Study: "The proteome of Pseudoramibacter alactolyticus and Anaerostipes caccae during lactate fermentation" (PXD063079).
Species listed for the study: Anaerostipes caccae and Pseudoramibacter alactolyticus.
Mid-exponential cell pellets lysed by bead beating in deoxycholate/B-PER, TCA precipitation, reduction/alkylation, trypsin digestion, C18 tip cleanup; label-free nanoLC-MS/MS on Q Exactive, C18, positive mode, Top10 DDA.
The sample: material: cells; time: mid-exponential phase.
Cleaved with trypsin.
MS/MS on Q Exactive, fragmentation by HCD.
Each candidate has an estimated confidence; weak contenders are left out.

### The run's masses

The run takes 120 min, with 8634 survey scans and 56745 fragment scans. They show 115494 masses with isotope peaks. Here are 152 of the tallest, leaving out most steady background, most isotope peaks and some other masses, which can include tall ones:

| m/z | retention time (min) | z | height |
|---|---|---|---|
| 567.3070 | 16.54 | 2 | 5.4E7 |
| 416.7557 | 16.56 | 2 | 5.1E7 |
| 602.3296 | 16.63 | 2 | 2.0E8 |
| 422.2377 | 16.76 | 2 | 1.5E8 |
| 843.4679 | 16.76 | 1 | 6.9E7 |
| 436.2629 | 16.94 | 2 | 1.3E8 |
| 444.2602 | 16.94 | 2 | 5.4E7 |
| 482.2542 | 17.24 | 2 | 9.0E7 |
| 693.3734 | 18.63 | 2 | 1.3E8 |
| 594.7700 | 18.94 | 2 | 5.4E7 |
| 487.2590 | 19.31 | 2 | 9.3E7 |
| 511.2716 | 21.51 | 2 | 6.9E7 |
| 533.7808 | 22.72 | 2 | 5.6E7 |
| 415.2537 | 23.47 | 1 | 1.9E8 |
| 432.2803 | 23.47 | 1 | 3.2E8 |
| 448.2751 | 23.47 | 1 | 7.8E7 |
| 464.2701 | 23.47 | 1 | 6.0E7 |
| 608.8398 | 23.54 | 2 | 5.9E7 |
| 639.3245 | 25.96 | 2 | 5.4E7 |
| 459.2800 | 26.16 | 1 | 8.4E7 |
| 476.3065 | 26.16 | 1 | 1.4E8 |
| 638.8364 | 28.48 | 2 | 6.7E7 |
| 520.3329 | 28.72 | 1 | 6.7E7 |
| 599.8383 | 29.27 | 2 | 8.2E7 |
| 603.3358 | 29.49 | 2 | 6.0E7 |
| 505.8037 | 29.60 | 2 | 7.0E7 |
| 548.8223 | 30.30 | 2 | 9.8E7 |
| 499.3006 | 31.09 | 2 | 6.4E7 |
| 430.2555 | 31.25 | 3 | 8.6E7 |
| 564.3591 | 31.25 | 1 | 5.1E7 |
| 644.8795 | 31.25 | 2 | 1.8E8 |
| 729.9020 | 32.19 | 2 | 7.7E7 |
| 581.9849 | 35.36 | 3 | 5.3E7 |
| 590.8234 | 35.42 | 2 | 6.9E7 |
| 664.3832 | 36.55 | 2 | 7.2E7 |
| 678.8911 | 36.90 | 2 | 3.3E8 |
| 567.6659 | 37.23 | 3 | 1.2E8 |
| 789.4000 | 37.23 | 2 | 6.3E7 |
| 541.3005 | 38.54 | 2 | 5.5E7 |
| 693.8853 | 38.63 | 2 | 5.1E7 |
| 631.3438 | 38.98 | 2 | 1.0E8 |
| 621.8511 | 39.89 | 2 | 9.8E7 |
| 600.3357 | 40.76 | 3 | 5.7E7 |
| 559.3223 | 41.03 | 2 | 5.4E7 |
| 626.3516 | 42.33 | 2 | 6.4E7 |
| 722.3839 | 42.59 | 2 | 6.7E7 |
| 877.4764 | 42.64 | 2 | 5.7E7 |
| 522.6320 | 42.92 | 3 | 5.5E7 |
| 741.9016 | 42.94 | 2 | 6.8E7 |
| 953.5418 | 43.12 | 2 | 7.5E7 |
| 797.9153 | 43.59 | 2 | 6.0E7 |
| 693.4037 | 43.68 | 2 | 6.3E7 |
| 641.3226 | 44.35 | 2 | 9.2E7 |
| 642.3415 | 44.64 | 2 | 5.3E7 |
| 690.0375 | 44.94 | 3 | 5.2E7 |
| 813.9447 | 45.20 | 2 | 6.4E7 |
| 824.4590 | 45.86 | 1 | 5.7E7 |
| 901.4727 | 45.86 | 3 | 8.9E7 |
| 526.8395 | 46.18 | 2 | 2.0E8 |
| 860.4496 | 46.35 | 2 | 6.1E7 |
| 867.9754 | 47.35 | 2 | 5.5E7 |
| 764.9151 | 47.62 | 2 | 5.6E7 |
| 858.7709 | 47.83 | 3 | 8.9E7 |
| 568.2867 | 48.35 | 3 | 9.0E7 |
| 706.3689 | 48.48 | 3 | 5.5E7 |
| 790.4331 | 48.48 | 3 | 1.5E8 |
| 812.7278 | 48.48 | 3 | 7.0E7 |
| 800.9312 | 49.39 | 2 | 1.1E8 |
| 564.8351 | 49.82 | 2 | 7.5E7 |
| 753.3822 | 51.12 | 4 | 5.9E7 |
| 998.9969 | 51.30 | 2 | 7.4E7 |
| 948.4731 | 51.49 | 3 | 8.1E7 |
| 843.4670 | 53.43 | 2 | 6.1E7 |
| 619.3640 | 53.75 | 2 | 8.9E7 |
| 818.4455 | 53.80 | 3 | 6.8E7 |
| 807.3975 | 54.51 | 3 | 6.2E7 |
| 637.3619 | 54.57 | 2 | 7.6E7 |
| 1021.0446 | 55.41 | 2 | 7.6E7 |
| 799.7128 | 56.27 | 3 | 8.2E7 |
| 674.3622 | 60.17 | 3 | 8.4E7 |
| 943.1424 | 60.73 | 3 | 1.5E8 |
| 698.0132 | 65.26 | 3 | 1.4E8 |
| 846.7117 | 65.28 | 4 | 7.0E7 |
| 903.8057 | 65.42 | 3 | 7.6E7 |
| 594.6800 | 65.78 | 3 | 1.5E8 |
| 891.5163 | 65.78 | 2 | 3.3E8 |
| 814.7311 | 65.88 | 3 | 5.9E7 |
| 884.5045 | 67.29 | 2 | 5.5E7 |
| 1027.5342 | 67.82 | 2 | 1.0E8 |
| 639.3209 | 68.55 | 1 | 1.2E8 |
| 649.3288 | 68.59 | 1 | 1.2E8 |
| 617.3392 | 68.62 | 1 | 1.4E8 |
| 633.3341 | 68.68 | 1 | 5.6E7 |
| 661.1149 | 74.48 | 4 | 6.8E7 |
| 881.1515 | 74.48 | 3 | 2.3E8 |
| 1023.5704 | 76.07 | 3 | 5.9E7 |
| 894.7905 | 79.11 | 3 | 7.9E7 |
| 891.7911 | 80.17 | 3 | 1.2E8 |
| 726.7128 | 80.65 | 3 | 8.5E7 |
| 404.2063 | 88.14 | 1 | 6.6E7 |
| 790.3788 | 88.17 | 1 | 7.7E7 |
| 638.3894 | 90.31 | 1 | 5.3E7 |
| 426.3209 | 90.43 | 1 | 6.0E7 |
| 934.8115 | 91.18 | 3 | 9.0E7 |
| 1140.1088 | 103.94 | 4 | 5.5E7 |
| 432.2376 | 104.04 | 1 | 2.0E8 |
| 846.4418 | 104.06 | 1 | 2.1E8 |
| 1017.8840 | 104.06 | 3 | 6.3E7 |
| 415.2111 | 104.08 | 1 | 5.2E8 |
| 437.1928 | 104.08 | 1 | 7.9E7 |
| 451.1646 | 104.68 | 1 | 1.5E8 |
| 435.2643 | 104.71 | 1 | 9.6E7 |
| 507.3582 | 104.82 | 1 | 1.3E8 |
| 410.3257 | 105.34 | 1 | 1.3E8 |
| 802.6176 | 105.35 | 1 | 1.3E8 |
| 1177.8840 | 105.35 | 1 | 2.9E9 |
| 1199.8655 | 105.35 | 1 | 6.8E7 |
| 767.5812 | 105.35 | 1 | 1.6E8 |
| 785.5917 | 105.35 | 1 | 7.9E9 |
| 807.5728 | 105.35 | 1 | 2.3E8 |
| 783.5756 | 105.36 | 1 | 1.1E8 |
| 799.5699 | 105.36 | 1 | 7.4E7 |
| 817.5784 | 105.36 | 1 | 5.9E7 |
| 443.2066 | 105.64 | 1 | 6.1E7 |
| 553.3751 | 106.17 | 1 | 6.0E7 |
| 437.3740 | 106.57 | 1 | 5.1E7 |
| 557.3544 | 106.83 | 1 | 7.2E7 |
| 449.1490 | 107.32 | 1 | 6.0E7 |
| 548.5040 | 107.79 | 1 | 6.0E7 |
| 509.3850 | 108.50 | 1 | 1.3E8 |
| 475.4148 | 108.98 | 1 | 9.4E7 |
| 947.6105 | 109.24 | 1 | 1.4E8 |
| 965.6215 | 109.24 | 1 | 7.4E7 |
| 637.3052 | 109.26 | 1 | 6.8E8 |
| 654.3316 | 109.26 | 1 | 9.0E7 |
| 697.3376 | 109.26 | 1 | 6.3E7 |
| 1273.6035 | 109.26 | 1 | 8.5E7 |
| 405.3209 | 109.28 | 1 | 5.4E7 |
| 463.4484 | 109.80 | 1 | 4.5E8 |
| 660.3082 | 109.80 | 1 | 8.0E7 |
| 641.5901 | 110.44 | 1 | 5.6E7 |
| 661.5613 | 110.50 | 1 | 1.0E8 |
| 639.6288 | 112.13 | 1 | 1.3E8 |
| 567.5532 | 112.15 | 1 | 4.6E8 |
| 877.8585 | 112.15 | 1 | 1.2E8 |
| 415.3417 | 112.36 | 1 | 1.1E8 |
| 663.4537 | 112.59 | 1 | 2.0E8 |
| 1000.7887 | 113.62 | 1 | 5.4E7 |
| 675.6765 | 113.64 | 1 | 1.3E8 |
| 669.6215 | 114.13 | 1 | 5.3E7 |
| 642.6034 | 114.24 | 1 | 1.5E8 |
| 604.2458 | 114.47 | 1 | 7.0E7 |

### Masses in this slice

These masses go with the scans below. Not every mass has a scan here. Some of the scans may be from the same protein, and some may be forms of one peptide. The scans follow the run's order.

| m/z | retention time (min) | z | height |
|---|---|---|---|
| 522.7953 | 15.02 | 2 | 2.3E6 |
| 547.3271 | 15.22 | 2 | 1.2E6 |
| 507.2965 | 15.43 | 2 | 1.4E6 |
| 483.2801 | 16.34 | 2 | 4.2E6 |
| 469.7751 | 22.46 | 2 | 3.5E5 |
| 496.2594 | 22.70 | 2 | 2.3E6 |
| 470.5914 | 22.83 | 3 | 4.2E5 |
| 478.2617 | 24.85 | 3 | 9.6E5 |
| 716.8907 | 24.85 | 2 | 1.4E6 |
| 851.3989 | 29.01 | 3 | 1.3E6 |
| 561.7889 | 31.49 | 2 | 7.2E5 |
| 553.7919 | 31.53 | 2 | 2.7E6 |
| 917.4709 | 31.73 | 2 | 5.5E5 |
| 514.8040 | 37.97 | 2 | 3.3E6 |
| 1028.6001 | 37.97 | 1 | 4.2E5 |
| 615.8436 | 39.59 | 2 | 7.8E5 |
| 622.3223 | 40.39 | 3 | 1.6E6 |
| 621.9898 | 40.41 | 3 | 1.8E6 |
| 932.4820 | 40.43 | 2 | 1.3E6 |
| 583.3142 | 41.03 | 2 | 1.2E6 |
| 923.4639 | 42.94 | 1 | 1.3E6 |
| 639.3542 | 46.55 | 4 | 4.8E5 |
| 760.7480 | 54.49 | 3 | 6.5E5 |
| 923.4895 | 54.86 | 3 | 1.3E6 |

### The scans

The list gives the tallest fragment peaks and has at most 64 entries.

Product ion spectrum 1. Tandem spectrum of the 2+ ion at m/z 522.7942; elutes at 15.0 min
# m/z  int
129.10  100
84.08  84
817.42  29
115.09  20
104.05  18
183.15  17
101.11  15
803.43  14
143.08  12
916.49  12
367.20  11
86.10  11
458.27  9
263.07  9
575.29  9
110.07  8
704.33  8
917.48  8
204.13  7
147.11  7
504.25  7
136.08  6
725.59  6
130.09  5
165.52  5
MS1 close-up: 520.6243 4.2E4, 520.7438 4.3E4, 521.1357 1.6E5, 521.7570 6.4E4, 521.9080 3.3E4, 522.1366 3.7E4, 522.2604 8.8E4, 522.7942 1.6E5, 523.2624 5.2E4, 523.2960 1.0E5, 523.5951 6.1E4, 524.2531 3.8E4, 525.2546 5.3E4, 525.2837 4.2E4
Putative peptide: KVIEAHYGK
Confidence: 99%
Source protein: Trigger factor (tig, E6MEG9)
Peak identities: 147.11 y1+ | 204.13 y2+ | 367.20 y3+ | 504.25 y4+ | 575.29 y5+ | 704.33 y6+ | 817.42 y7+ | 916.49 y8+ | 129.10 y1-H2O+ | 130.09 y1-NH3+ | 101.11 a1+ | 84.08 Imm-K-NH3 | 86.10 Imm-L/I | 110.07 Imm-H | 136.08 Imm-Y

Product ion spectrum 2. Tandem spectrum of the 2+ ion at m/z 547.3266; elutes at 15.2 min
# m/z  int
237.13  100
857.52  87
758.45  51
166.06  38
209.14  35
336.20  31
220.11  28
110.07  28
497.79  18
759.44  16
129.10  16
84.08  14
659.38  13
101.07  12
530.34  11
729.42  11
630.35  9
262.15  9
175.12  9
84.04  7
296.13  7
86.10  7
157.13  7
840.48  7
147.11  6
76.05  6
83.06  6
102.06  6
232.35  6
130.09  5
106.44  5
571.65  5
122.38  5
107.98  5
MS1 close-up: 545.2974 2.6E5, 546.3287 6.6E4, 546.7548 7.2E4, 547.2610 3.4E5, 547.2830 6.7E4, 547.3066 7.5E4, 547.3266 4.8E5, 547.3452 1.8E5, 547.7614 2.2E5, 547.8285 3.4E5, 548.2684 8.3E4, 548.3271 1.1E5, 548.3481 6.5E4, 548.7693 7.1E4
Putative peptide: VHVVEVQRK
Confidence: 99%
Source protein: Trigger factor (tig, E6MEG9)
Peak identities: 147.11 y1+ | 530.34 y4+ | 659.38 y5+ | 758.45 y6+ | 857.52 y7+ | 497.79 y8++ | 237.13 b2+ | 336.20 b3+ | 129.10 y1-H2O+ | 130.09 y1-NH3+ | 209.14 a2+ | 84.04 Imm-E-H2O | 84.08 Imm-K-NH3 | 101.07 Imm-Q | 102.06 Imm-E | 110.07 Imm-H

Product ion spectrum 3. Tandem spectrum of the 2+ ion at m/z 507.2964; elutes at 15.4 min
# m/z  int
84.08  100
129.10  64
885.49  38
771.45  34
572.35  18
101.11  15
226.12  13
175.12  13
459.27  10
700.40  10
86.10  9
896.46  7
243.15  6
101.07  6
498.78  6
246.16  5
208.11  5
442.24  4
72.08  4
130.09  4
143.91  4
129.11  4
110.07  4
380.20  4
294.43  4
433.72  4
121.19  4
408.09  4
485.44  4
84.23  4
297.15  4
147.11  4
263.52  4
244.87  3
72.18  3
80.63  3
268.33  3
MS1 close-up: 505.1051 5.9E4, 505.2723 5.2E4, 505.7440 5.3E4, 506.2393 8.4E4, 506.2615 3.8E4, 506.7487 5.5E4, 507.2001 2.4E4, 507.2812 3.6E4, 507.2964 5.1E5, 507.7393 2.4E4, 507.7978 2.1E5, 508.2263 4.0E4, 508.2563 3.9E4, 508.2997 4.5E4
Putative peptide: KNAQLNVAR
Confidence: 99%
Source protein: Trigger factor (tig, E6MEG9)
Peak identities: 175.12 y1+ | 246.16 y2+ | 459.27 y4+ | 572.35 y5+ | 700.40 y6+ | 771.45 y7+ | 885.49 y8+ | 243.15 b2+ | 442.24 b4+ | 226.12 b2-NH3+ | 297.15 b3-NH3+ | 101.11 a1+ | 498.78 precursor-NH3++ | 72.08 Imm-V | 84.08 Imm-K-NH3 | 86.10 Imm-L/I | 101.07 Imm-Q

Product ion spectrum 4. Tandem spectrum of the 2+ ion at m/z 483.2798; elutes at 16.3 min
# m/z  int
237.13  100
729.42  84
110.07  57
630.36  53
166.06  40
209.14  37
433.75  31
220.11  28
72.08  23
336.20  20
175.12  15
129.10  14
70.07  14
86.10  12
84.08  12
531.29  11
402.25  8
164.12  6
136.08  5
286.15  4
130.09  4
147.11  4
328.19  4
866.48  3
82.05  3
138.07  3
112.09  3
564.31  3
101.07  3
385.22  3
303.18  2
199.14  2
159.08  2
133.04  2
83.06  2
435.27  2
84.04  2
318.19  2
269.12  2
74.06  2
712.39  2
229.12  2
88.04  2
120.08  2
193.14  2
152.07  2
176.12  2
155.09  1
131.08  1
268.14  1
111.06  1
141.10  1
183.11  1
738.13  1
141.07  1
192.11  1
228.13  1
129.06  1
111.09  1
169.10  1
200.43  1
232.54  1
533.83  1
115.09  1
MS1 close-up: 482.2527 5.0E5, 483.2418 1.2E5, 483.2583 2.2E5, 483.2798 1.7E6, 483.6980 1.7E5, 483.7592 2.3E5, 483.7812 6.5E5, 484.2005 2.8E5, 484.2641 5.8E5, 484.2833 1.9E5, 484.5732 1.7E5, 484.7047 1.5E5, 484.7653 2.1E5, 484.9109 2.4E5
Compared with scan 2, the neutral mass is about 128.09 Da lighter. Shared peaks include scan 2's b2+ and b3+. Moved by the same mass, divided by the ion's charge: scan 2's y4+ to 402.25 (y3+ here), y5+ to 531.29 (y4+ here), y6+ to 630.36 (y5+ here), y7+ to 729.42 (y6+ here), y8++ to 433.75 (y7++ here).
Putative peptide: VHVVEVQR
Confidence: 99%
Source protein: Trigger factor (tig, E6MEG9)
Peak identities: 175.12 y1+ | 303.18 y2+ | 402.25 y3+ | 531.29 y4+ | 630.36 y5+ | 729.42 y6+ | 866.48 y7+ | 433.75 y7++ | 237.13 b2+ | 336.20 b3+ | 435.27 b4+ | 564.31 b5+ | 286.15 y2-NH3+ | 385.22 y3-NH3+ | 712.39 y6-NH3+ | 318.19 b3-H2O+ | 209.14 a2+ | 199.14 int. VV | 228.13 int. VQ | 229.12 int. VE | 328.19 int. VVE | 72.08 Imm-V | 84.04 Imm-E-H2O | 101.07 Imm-Q | 110.07 Imm-H | 112.09 Imm-R-NH3

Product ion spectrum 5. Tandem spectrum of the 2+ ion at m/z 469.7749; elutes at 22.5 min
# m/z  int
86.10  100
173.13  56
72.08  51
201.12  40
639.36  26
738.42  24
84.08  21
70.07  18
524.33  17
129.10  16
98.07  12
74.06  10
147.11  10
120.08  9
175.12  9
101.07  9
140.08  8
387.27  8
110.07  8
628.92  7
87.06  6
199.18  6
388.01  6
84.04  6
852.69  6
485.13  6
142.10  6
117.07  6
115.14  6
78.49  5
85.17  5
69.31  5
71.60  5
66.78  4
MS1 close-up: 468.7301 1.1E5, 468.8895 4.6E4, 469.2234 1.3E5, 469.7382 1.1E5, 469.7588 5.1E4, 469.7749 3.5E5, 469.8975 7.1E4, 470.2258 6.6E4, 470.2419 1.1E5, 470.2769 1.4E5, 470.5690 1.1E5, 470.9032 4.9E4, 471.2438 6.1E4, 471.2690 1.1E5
Putative peptide: SLVDHVIR
Confidence: 85%
Other possibilities: another sequence or form (15%)
Source protein: Putative UDP-N-acetylglucosamine diphosphorylase/glucosamine-1-phosphate N-acetyltransferase (HMP0721_1162, E6MGM9)
Peak identities: 175.12 y1+ | 387.27 y3+ | 524.33 y4+ | 639.36 y5+ | 738.42 y6+ | 201.12 b2+ | 173.13 a2+ | 72.08 Imm-V | 86.10 Imm-L/I | 110.07 Imm-H

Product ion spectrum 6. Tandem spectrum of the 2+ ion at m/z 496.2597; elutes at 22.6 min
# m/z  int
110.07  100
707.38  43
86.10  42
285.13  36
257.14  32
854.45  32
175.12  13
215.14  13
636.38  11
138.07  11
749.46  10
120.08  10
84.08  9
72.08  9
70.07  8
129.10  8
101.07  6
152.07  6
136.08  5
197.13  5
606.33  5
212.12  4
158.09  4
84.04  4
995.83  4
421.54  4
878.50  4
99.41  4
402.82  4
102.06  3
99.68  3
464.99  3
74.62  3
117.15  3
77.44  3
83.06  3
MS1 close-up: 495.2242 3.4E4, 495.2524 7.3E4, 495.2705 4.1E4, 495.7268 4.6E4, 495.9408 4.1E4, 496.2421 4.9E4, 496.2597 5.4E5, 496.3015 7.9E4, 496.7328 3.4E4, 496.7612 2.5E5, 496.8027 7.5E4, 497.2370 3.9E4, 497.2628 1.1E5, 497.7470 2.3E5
Putative peptide: HFTVQGFR
Confidence: 98%
Source protein: Trigger factor (tig, E6MEG9)
Peak identities: 175.12 y1+ | 606.33 y5+ | 707.38 y6+ | 854.45 y7+ | 285.13 b2+ | 158.09 y1-NH3+ | 257.14 a2+ | 72.08 Imm-V | 84.04 Imm-Q-NH3 | 101.07 Imm-Q | 110.07 Imm-H | 120.08 Imm-F

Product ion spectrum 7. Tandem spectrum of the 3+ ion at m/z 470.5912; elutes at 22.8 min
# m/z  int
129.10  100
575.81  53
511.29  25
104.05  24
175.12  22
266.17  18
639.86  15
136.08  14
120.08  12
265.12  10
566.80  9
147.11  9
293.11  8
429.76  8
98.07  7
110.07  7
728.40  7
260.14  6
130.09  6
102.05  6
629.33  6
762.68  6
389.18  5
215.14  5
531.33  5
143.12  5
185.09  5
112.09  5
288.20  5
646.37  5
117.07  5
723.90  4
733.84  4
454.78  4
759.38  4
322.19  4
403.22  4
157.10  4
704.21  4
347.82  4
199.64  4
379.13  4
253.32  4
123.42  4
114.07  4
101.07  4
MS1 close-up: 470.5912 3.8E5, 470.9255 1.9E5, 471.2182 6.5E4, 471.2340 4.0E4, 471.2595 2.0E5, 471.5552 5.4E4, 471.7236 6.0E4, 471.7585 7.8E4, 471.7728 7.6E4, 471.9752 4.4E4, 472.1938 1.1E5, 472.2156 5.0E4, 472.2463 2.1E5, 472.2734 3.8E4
Putative peptide: MKEYIVDSIRR
Confidence: 99%
Source protein: Trigger factor (tig, E6MEG9)
Peak identities: 175.12 y1+ | 531.33 y4+ | 266.17 y4++ | 646.37 y5+ | 429.76 y7++ | 511.29 y8++ | 575.81 y9++ | 639.86 y10++ | 260.14 b2+ | 389.18 b3+ | 629.33 y5-NH3+ | 728.40 y6-NH3+ | 566.80 y9-H2O++ | 265.12 int. EY-CO | 293.11 int. EY | 102.05 Imm-E | 104.05 Imm-M | 112.09 Imm-R-NH3 | 136.08 Imm-Y

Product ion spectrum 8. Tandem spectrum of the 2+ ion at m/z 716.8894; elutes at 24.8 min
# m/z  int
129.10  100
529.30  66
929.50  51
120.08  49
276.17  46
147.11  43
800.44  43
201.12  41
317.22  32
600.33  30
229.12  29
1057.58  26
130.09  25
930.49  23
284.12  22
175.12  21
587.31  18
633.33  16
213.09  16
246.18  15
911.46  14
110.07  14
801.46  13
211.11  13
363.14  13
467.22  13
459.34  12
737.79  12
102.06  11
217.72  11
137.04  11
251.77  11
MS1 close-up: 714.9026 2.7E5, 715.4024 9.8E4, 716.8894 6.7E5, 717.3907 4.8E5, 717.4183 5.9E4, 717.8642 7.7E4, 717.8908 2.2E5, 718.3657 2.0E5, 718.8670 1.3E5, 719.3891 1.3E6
Putative peptide: EVFKESIAPDAVK
Confidence: 99%
Source protein: Trigger factor (tig, E6MEG9)
Peak identities: 147.11 y1+ | 246.18 y2+ | 317.22 y3+ | 529.30 y5+ | 600.33 y6+ | 800.44 y8+ | 929.50 y9+ | 1057.58 y10+ | 229.12 b2+ | 633.33 b5+ | 129.10 y1-H2O+ | 130.09 y1-NH3+ | 211.11 b2-H2O+ | 102.06 a1+ | 201.12 a2+ | 213.09 int. PD | 276.17 int. FK | 284.12 int. APD | 120.08 Imm-F

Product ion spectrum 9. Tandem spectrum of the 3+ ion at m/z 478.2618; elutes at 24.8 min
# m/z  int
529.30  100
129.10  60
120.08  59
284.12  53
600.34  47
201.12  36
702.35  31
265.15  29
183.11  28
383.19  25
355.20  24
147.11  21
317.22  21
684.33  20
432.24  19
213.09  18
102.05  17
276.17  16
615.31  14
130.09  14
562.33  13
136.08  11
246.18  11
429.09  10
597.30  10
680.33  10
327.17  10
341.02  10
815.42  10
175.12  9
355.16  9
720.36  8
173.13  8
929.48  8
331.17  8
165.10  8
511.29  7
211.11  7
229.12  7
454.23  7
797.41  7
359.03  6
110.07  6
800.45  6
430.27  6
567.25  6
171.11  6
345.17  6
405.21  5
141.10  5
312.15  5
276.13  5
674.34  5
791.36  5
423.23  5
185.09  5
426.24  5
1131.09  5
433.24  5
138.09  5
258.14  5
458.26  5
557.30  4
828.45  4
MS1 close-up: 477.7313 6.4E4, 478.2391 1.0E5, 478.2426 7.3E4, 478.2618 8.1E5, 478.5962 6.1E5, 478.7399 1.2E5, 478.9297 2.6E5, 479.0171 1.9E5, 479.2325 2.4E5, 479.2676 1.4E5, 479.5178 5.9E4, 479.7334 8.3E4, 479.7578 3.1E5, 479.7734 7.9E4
Same neutral mass as scan 8, at another charge and at about the same time. The peaks in common include that scan's b2+, y1+, y2+, y3+, y5+, y6+ and y8+.
Putative peptide: EVFKESIAPDAVK
Confidence: 99%
Source protein: Trigger factor (tig, E6MEG9)
Peak identities: 147.11 y1+ | 246.18 y2+ | 317.22 y3+ | 432.24 y4+ | 529.30 y5+ | 265.15 y5++ | 600.34 y6+ | 800.45 y8+ | 229.12 b2+ | 720.36 b6+ | 129.10 y1-H2O+ | 130.09 y1-NH3+ | 511.29 y5-H2O+ | 211.11 b2-H2O+ | 615.31 b5-H2O+ | 702.35 b6-H2O+ | 815.42 b7-H2O+ | 102.05 a1+ | 201.12 a2+ | 171.11 int. AV | 185.09 int. PD-CO | 213.09 int. PD | 258.14 int. KE | 276.17 int. FK | 284.12 int. APD | 327.17 int. KES-H2O | 345.17 int. KES | 355.16 int. APDA | 383.19 int. PDAV | 405.21 int. FKE | 120.08 Imm-F

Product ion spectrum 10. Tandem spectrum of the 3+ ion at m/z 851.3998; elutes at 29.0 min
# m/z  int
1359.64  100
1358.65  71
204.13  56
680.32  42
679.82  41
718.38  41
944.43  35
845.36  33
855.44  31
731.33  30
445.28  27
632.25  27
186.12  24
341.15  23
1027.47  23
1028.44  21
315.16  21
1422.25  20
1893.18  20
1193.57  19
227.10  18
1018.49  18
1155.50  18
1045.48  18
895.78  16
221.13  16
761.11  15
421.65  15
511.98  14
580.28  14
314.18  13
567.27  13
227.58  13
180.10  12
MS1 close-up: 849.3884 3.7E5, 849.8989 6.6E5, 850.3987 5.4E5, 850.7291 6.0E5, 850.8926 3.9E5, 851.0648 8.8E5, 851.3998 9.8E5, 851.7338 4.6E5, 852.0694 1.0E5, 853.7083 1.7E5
Putative peptide: SGDDKEVNVTFPENYHSADLQGK picked at isotope +2
Confidence: 99%
Source protein: Trigger factor (tig, E6MEG9)
Peak identities: 204.13 y2+ | 445.28 y4+ | 718.38 y7+ | 855.44 y8+ | 1018.49 y9+ | 1358.65 y12+ | 679.82 y12++ | 632.25 b6+ | 731.33 b7+ | 845.36 b8+ | 944.43 b9+ | 1045.48 b10+ | 186.12 y2-H2O+ | 314.18 y3-H2O+ | 315.16 y3-NH3+ | 1027.47 b10-H2O+ | 1028.44 b10-NH3+ | 227.10 int. PE | 341.15 int. PEN | 680.32 y12++ iso1 | 1359.64 y12+ iso1

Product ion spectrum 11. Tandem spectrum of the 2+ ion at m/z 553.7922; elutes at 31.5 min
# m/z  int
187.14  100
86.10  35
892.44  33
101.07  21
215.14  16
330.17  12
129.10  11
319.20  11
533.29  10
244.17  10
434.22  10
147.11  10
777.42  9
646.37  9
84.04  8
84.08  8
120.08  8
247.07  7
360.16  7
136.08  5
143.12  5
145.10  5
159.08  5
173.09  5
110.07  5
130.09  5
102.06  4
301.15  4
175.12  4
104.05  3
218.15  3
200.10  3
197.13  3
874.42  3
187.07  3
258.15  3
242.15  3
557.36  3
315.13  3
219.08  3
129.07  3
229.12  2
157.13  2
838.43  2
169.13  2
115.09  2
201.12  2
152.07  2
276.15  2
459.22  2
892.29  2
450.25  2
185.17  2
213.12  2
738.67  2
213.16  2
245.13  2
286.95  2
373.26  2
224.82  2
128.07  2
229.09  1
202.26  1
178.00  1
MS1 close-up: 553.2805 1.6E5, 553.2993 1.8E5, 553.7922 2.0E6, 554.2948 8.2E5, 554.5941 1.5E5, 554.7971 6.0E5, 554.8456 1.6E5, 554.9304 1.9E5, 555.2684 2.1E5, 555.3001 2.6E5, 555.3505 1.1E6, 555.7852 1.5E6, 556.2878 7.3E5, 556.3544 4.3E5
Putative peptide: TLDMLVDTAK
Confidence: 99%
Source protein: Trigger factor (tig, E6MEG9)
Peak identities: 147.11 y1+ | 218.15 y2+ | 319.20 y3+ | 434.22 y4+ | 533.29 y5+ | 646.37 y6+ | 777.42 y7+ | 892.44 y8+ | 215.14 b2+ | 330.17 b3+ | 129.10 y1-H2O+ | 130.09 y1-NH3+ | 201.12 y2-NH3+ | 258.15 y5-H2O++ | 197.13 b2-H2O+ | 187.14 a2+ | 145.10 int. TA-CO | 173.09 int. TA | 185.17 int. LV-CO | 213.16 int. LV | 219.08 int. DM-CO | 229.12 int. LD | 245.13 int. ML | 247.07 int. DM | 360.16 int. LDM | 84.08 Imm-K-NH3 | 86.10 Imm-L/I | 104.05 Imm-M

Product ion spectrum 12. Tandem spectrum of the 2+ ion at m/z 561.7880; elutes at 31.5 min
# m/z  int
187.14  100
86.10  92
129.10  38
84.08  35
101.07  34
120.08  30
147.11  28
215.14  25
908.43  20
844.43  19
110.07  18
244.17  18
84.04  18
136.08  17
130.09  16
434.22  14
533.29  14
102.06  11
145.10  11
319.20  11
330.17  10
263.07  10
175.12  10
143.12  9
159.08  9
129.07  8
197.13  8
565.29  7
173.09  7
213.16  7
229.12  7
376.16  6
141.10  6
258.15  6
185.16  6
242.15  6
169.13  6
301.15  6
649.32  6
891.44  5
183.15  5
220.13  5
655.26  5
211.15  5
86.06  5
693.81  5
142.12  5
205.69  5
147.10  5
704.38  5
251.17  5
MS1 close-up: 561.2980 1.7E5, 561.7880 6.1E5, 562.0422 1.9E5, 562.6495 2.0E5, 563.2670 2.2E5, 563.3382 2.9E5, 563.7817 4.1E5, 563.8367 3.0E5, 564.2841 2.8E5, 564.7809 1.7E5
Against scan 11, this peptide measures about 15.99 Da heavier. Shared peaks include that scan's b2+, b3+, y1+, y3+, y4+ and y5+.
Putative peptide: TLDM(ox)LVDTAK
Confidence: 99%
Source protein: Trigger factor (tig, E6MEG9)
Peak identities: 147.11 y1+ | 319.20 y3+ | 434.22 y4+ | 533.29 y5+ | 215.14 b2+ | 330.17 b3+ | 129.10 y1-H2O+ | 130.09 y1-NH3+ | 258.15 y5-H2O++ | 844.43 y8-CH4SO+ | 197.13 b2-H2O+ | 187.14 a2+ | 145.10 int. TA-CO | 173.09 int. TA | 185.16 int. LV-CO | 213.16 int. LV | 229.12 int. LD | 263.07 int. DM(ox) | 376.16 int. LDM(ox) | 84.08 Imm-K-NH3 | 86.10 Imm-L/I

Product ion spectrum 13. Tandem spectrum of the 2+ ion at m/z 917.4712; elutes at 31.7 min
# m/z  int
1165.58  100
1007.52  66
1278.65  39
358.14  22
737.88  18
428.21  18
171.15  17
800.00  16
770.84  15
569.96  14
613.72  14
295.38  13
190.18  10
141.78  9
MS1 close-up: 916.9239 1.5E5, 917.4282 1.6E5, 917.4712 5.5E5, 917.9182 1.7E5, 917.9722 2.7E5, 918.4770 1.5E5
Putative peptide: VVNDQIGTPTYTADLAR
Confidence: 90%
Source protein: dTDP-4-dehydrorhamnose reductase (rfbD, E6MDK7)
Peak identities: 1007.52 y9+ | 1165.58 y11+ | 1278.65 y12+ | 428.21 b4+ | 171.15 a2+ | 358.14 int. NDQ

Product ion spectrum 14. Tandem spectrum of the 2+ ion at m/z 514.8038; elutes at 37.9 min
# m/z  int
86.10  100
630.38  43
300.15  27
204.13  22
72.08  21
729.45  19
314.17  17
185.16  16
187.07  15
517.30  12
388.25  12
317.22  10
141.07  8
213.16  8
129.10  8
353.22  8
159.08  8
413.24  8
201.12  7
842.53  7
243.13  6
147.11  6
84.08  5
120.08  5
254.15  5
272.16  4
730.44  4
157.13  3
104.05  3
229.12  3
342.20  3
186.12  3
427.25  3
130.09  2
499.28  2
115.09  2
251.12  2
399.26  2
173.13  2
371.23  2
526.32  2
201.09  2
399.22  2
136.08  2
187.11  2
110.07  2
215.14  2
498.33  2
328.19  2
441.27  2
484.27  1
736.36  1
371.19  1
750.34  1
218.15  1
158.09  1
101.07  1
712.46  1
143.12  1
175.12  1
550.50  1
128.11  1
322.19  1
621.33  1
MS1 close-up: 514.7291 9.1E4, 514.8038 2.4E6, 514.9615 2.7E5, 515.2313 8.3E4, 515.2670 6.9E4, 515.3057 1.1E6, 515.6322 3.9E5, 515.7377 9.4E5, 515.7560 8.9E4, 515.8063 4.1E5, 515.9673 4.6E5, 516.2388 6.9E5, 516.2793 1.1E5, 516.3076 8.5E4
Putative peptide: ADLVLEAIGK
Confidence: 99%
Source protein: Trigger factor (tig, E6MEG9)
Peak identities: 147.11 y1+ | 204.13 y2+ | 317.22 y3+ | 388.25 y4+ | 517.30 y5+ | 630.38 y6+ | 729.45 y7+ | 842.53 y8+ | 187.07 b2+ | 300.15 b3+ | 399.22 b4+ | 129.10 y1-H2O+ | 130.09 y1-NH3+ | 186.12 y2-H2O+ | 187.11 y2-NH3+ | 371.23 y4-NH3+ | 499.28 y5-H2O+ | 159.08 a2+ | 272.16 a3+ | 185.16 int. LV-CO | 201.09 int. EA | 201.12 int. DL-CO | 213.16 int. LV | 215.14 int. LE-CO | 229.12 int. DL | 243.13 int. LE | 314.17 int. LEA | 328.19 int. DLV | 342.20 int. VLE | 371.19 int. EAIG | 413.24 int. VLEA | 427.25 int. LEAI | 441.27 int. DLVL | 72.08 Imm-V | 84.08 Imm-K-NH3 | 86.10 Imm-L/I

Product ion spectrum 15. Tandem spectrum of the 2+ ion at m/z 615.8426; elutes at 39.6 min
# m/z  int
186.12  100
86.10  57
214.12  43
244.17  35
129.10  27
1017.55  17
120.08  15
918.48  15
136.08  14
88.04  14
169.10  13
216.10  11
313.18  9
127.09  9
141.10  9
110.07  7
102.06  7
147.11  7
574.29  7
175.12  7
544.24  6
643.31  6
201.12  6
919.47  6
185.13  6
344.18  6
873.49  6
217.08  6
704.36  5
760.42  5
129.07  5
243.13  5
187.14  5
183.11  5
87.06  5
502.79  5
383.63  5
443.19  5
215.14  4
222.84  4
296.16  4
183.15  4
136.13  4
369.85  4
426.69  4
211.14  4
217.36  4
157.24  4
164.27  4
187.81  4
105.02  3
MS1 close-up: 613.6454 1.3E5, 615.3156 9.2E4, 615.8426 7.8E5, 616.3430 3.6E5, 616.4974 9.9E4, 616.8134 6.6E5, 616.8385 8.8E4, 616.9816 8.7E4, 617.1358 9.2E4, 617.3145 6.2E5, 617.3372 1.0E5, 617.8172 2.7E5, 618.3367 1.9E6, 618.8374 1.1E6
Putative peptide: NVVTLEMSIPK
Confidence: 98%
Source protein: Trigger factor (tig, E6MEG9)
Peak identities: 147.11 y1+ | 244.17 y2+ | 704.36 y6+ | 918.48 y8+ | 1017.55 y9+ | 214.12 b2+ | 313.18 b3+ | 129.10 y1-H2O+ | 344.18 y6-NH3++ | 296.16 b3-NH3+ | 87.06 a1+ | 186.12 a2+ | 183.11 int. VT-H2O | 183.15 int. IP-CO | 201.12 int. VT | 211.14 int. IP | 243.13 int. LE | 86.10 Imm-L/I | 102.06 Imm-E

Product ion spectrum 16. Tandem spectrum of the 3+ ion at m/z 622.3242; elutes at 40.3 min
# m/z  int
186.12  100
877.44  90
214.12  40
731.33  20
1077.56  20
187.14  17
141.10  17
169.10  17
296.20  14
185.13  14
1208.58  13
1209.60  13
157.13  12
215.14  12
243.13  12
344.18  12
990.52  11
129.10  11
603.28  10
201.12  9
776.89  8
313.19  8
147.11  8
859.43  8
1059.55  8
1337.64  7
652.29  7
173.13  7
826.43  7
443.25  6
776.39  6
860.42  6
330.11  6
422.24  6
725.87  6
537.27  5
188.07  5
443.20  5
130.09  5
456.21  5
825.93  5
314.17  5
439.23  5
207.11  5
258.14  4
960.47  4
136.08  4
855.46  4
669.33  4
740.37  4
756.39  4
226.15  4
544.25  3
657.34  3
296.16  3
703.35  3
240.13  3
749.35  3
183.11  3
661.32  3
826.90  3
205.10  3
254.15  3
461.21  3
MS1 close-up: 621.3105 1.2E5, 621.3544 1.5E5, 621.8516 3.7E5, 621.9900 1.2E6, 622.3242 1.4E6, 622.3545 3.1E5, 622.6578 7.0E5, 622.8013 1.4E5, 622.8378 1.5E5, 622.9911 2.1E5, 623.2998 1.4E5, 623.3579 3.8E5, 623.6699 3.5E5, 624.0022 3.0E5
Putative peptide: NVVTLEMSIPKDDFQK picked at isotope +1
Confidence: 99%
Source protein: Trigger factor (tig, E6MEG9)
Peak identities: 147.11 y1+ | 422.24 y3+ | 537.27 y4+ | 652.29 y5+ | 877.44 y7+ | 439.23 y7++ | 990.52 y8+ | 1077.56 y9+ | 1208.58 y10+ | 1337.64 y11+ | 669.33 y11++ | 725.87 y12++ | 776.39 y13++ | 825.93 y14++ | 214.12 b2+ | 313.19 b3+ | 859.43 b15++ | 129.10 y1-H2O+ | 130.09 y1-NH3+ | 258.14 y2-NH3+ | 860.42 y7-NH3+ | 1059.55 y9-H2O+ | 296.16 b3-NH3+ | 186.12 a2+ | 173.13 int. VT-CO | 183.11 int. VT-H2O | 187.14 int. TL-CO | 201.12 int. VT | 215.14 int. TL | 226.15 int. PK | 243.13 int. LE | 344.18 int. TLE | 443.25 int. VTLE | 456.21 int. PKDD | 461.21 int. LEMS | 603.28 int. PKDDF | 731.33 int. PKDDFQ | 776.89 y13++ iso1 | 826.43 y14++ iso1

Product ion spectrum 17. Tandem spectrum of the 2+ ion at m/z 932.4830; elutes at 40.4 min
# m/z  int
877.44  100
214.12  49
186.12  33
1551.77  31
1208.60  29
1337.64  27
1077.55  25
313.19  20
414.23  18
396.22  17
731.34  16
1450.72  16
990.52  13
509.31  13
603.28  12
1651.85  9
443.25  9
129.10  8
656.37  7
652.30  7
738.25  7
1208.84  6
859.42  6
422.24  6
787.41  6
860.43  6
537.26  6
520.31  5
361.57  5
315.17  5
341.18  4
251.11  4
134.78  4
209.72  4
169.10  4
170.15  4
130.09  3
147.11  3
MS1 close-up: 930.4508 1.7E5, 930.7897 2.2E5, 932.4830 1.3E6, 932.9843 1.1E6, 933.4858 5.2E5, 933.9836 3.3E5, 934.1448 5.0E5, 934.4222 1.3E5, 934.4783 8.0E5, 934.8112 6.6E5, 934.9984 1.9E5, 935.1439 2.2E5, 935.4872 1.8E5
Relative to scan 15, this peptide measures about 633.28 Da heavier. Shared peaks include that scan's b2+, b3+ and y1+. Moved by the same mass: scan 15's y2+ to 877.44 (y7+ here), y6+ to 1337.64 (y11+ here), y8+ to 1551.77 (y13+ here).
Putative peptide: NVVTLEMSIPKDDFQK
Confidence: 99%
Source protein: Trigger factor (tig, E6MEG9)
Peak identities: 147.11 y1+ | 422.24 y3+ | 537.26 y4+ | 652.30 y5+ | 877.44 y7+ | 990.52 y8+ | 1077.55 y9+ | 1208.60 y10+ | 1337.64 y11+ | 1450.72 y12+ | 1551.77 y13+ | 214.12 b2+ | 313.19 b3+ | 414.23 b4+ | 656.37 b6+ | 787.41 b7+ | 859.42 b15++ | 129.10 y1-H2O+ | 130.09 y1-NH3+ | 396.22 b4-H2O+ | 509.31 b5-H2O+ | 186.12 a2+ | 341.18 int. PKD | 443.25 int. VTLE | 603.28 int. PKDDF | 731.34 int. PKDDFQ

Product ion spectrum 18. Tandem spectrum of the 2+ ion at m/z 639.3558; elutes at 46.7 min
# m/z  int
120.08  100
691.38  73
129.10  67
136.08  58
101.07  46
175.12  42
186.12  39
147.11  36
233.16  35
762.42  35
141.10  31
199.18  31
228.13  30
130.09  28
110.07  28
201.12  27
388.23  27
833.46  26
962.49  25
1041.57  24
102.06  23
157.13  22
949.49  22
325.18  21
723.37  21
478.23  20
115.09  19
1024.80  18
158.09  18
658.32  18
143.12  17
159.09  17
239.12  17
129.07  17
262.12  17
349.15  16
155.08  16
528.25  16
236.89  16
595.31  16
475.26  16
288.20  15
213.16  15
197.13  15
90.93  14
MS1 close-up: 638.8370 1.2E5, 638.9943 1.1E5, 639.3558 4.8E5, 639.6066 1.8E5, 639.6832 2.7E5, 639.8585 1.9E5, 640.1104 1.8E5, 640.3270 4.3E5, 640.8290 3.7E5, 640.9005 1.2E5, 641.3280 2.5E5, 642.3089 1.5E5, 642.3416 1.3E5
Putative peptide: unknown

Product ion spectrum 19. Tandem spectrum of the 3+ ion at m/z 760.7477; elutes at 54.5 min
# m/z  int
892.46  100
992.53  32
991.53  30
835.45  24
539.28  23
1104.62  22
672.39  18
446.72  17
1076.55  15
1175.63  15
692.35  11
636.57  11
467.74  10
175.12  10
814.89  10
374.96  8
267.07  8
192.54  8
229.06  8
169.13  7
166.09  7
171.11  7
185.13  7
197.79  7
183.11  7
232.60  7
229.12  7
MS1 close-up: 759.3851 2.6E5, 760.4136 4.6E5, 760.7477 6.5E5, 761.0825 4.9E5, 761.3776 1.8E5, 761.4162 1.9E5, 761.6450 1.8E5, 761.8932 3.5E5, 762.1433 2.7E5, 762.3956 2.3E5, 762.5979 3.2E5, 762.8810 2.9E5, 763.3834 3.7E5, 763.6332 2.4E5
Putative peptide: ANHQAGIEAIAVIVGYQAQAVR picked at isotope +1
Confidence: 90%
Source protein: Putative UDP-N-acetylglucosamine diphosphorylase/glucosamine-1-phosphate N-acetyltransferase (HMP0721_1162, E6MGM9)
Peak identities: 175.12 y1+ | 672.39 y6+ | 835.45 y7+ | 892.46 y8+ | 991.53 y9+ | 1104.62 y10+ | 692.35 b7+ | 446.72 b9++ | 1076.55 b11+ | 1175.63 b12+ | 992.53 y9+ iso1

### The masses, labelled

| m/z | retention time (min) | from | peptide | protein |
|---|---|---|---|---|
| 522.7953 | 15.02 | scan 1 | KVIEAHYGK | tig |
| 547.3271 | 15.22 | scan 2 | VHVVEVQRK | tig |
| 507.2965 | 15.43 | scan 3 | KNAQLNVAR | tig |
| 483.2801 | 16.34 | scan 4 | VHVVEVQR | tig |
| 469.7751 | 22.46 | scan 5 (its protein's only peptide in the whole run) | SLVDHVIR | Putative UDP-N-acetylglucosamine diphosphorylase/glucosamine-1-phosphate N-acetyltransferase (E6MGM9) (rests on one peptide) |
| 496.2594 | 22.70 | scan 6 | HFTVQGFR | tig |
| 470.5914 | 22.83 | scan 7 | MKEYIVDSIRR | tig |
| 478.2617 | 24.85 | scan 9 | EVFKESIAPDAVK | tig |
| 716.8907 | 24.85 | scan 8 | EVFKESIAPDAVK | tig |
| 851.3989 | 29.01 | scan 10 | SGDDKEVNVTFPENYHSADLQGK picked at isotope +2 | tig |
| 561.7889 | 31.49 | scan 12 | TLDM(ox)LVDTAK | tig |
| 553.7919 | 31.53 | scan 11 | TLDMLVDTAK | tig |
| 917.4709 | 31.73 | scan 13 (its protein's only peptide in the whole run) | VVNDQIGTPTYTADLAR | rfbD (rests on one peptide) |
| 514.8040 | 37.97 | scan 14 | ADLVLEAIGK | tig |
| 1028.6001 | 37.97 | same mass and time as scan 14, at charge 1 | ADLVLEAIGK | tig |
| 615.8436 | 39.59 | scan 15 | NVVTLEMSIPK | tig |
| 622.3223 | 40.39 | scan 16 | NVVTLEMSIPKDDFQK picked at isotope +1 | tig |
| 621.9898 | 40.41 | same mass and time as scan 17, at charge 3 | NVVTLEMSIPKDDFQK | tig |
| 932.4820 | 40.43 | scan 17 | NVVTLEMSIPKDDFQK | tig |
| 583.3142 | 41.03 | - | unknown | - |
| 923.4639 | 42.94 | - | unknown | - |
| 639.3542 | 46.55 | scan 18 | unknown | - |
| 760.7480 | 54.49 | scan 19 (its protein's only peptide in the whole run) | ANHQAGIEAIAVIVGYQAQAVR picked at isotope +1 | Putative UDP-N-acetylglucosamine diphosphorylase/glucosamine-1-phosphate N-acetyltransferase (E6MGM9) (rests on one peptide) |
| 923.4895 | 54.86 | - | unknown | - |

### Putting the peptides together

- Scans 1, 2, 3, 4, 6, 7, 8, 9, 10, 11, 12, 14, 15, 16 and 17: 12 peptides of Trigger factor (tig, E6MEG9). These scans cover residues 11-26, 38-45, 52-60, 209-231, 237-245, 280-288, 342-354, 358-367, 404-414 and 417-426 of its 445 residues.
- Scans 5 and 19: 2 peptides of Putative UDP-N-acetylglucosamine diphosphorylase/glucosamine-1-phosphate N-acetyltransferase (HMP0721_1162, E6MGM9). These scans cover residues 34-63 of its 335 residues.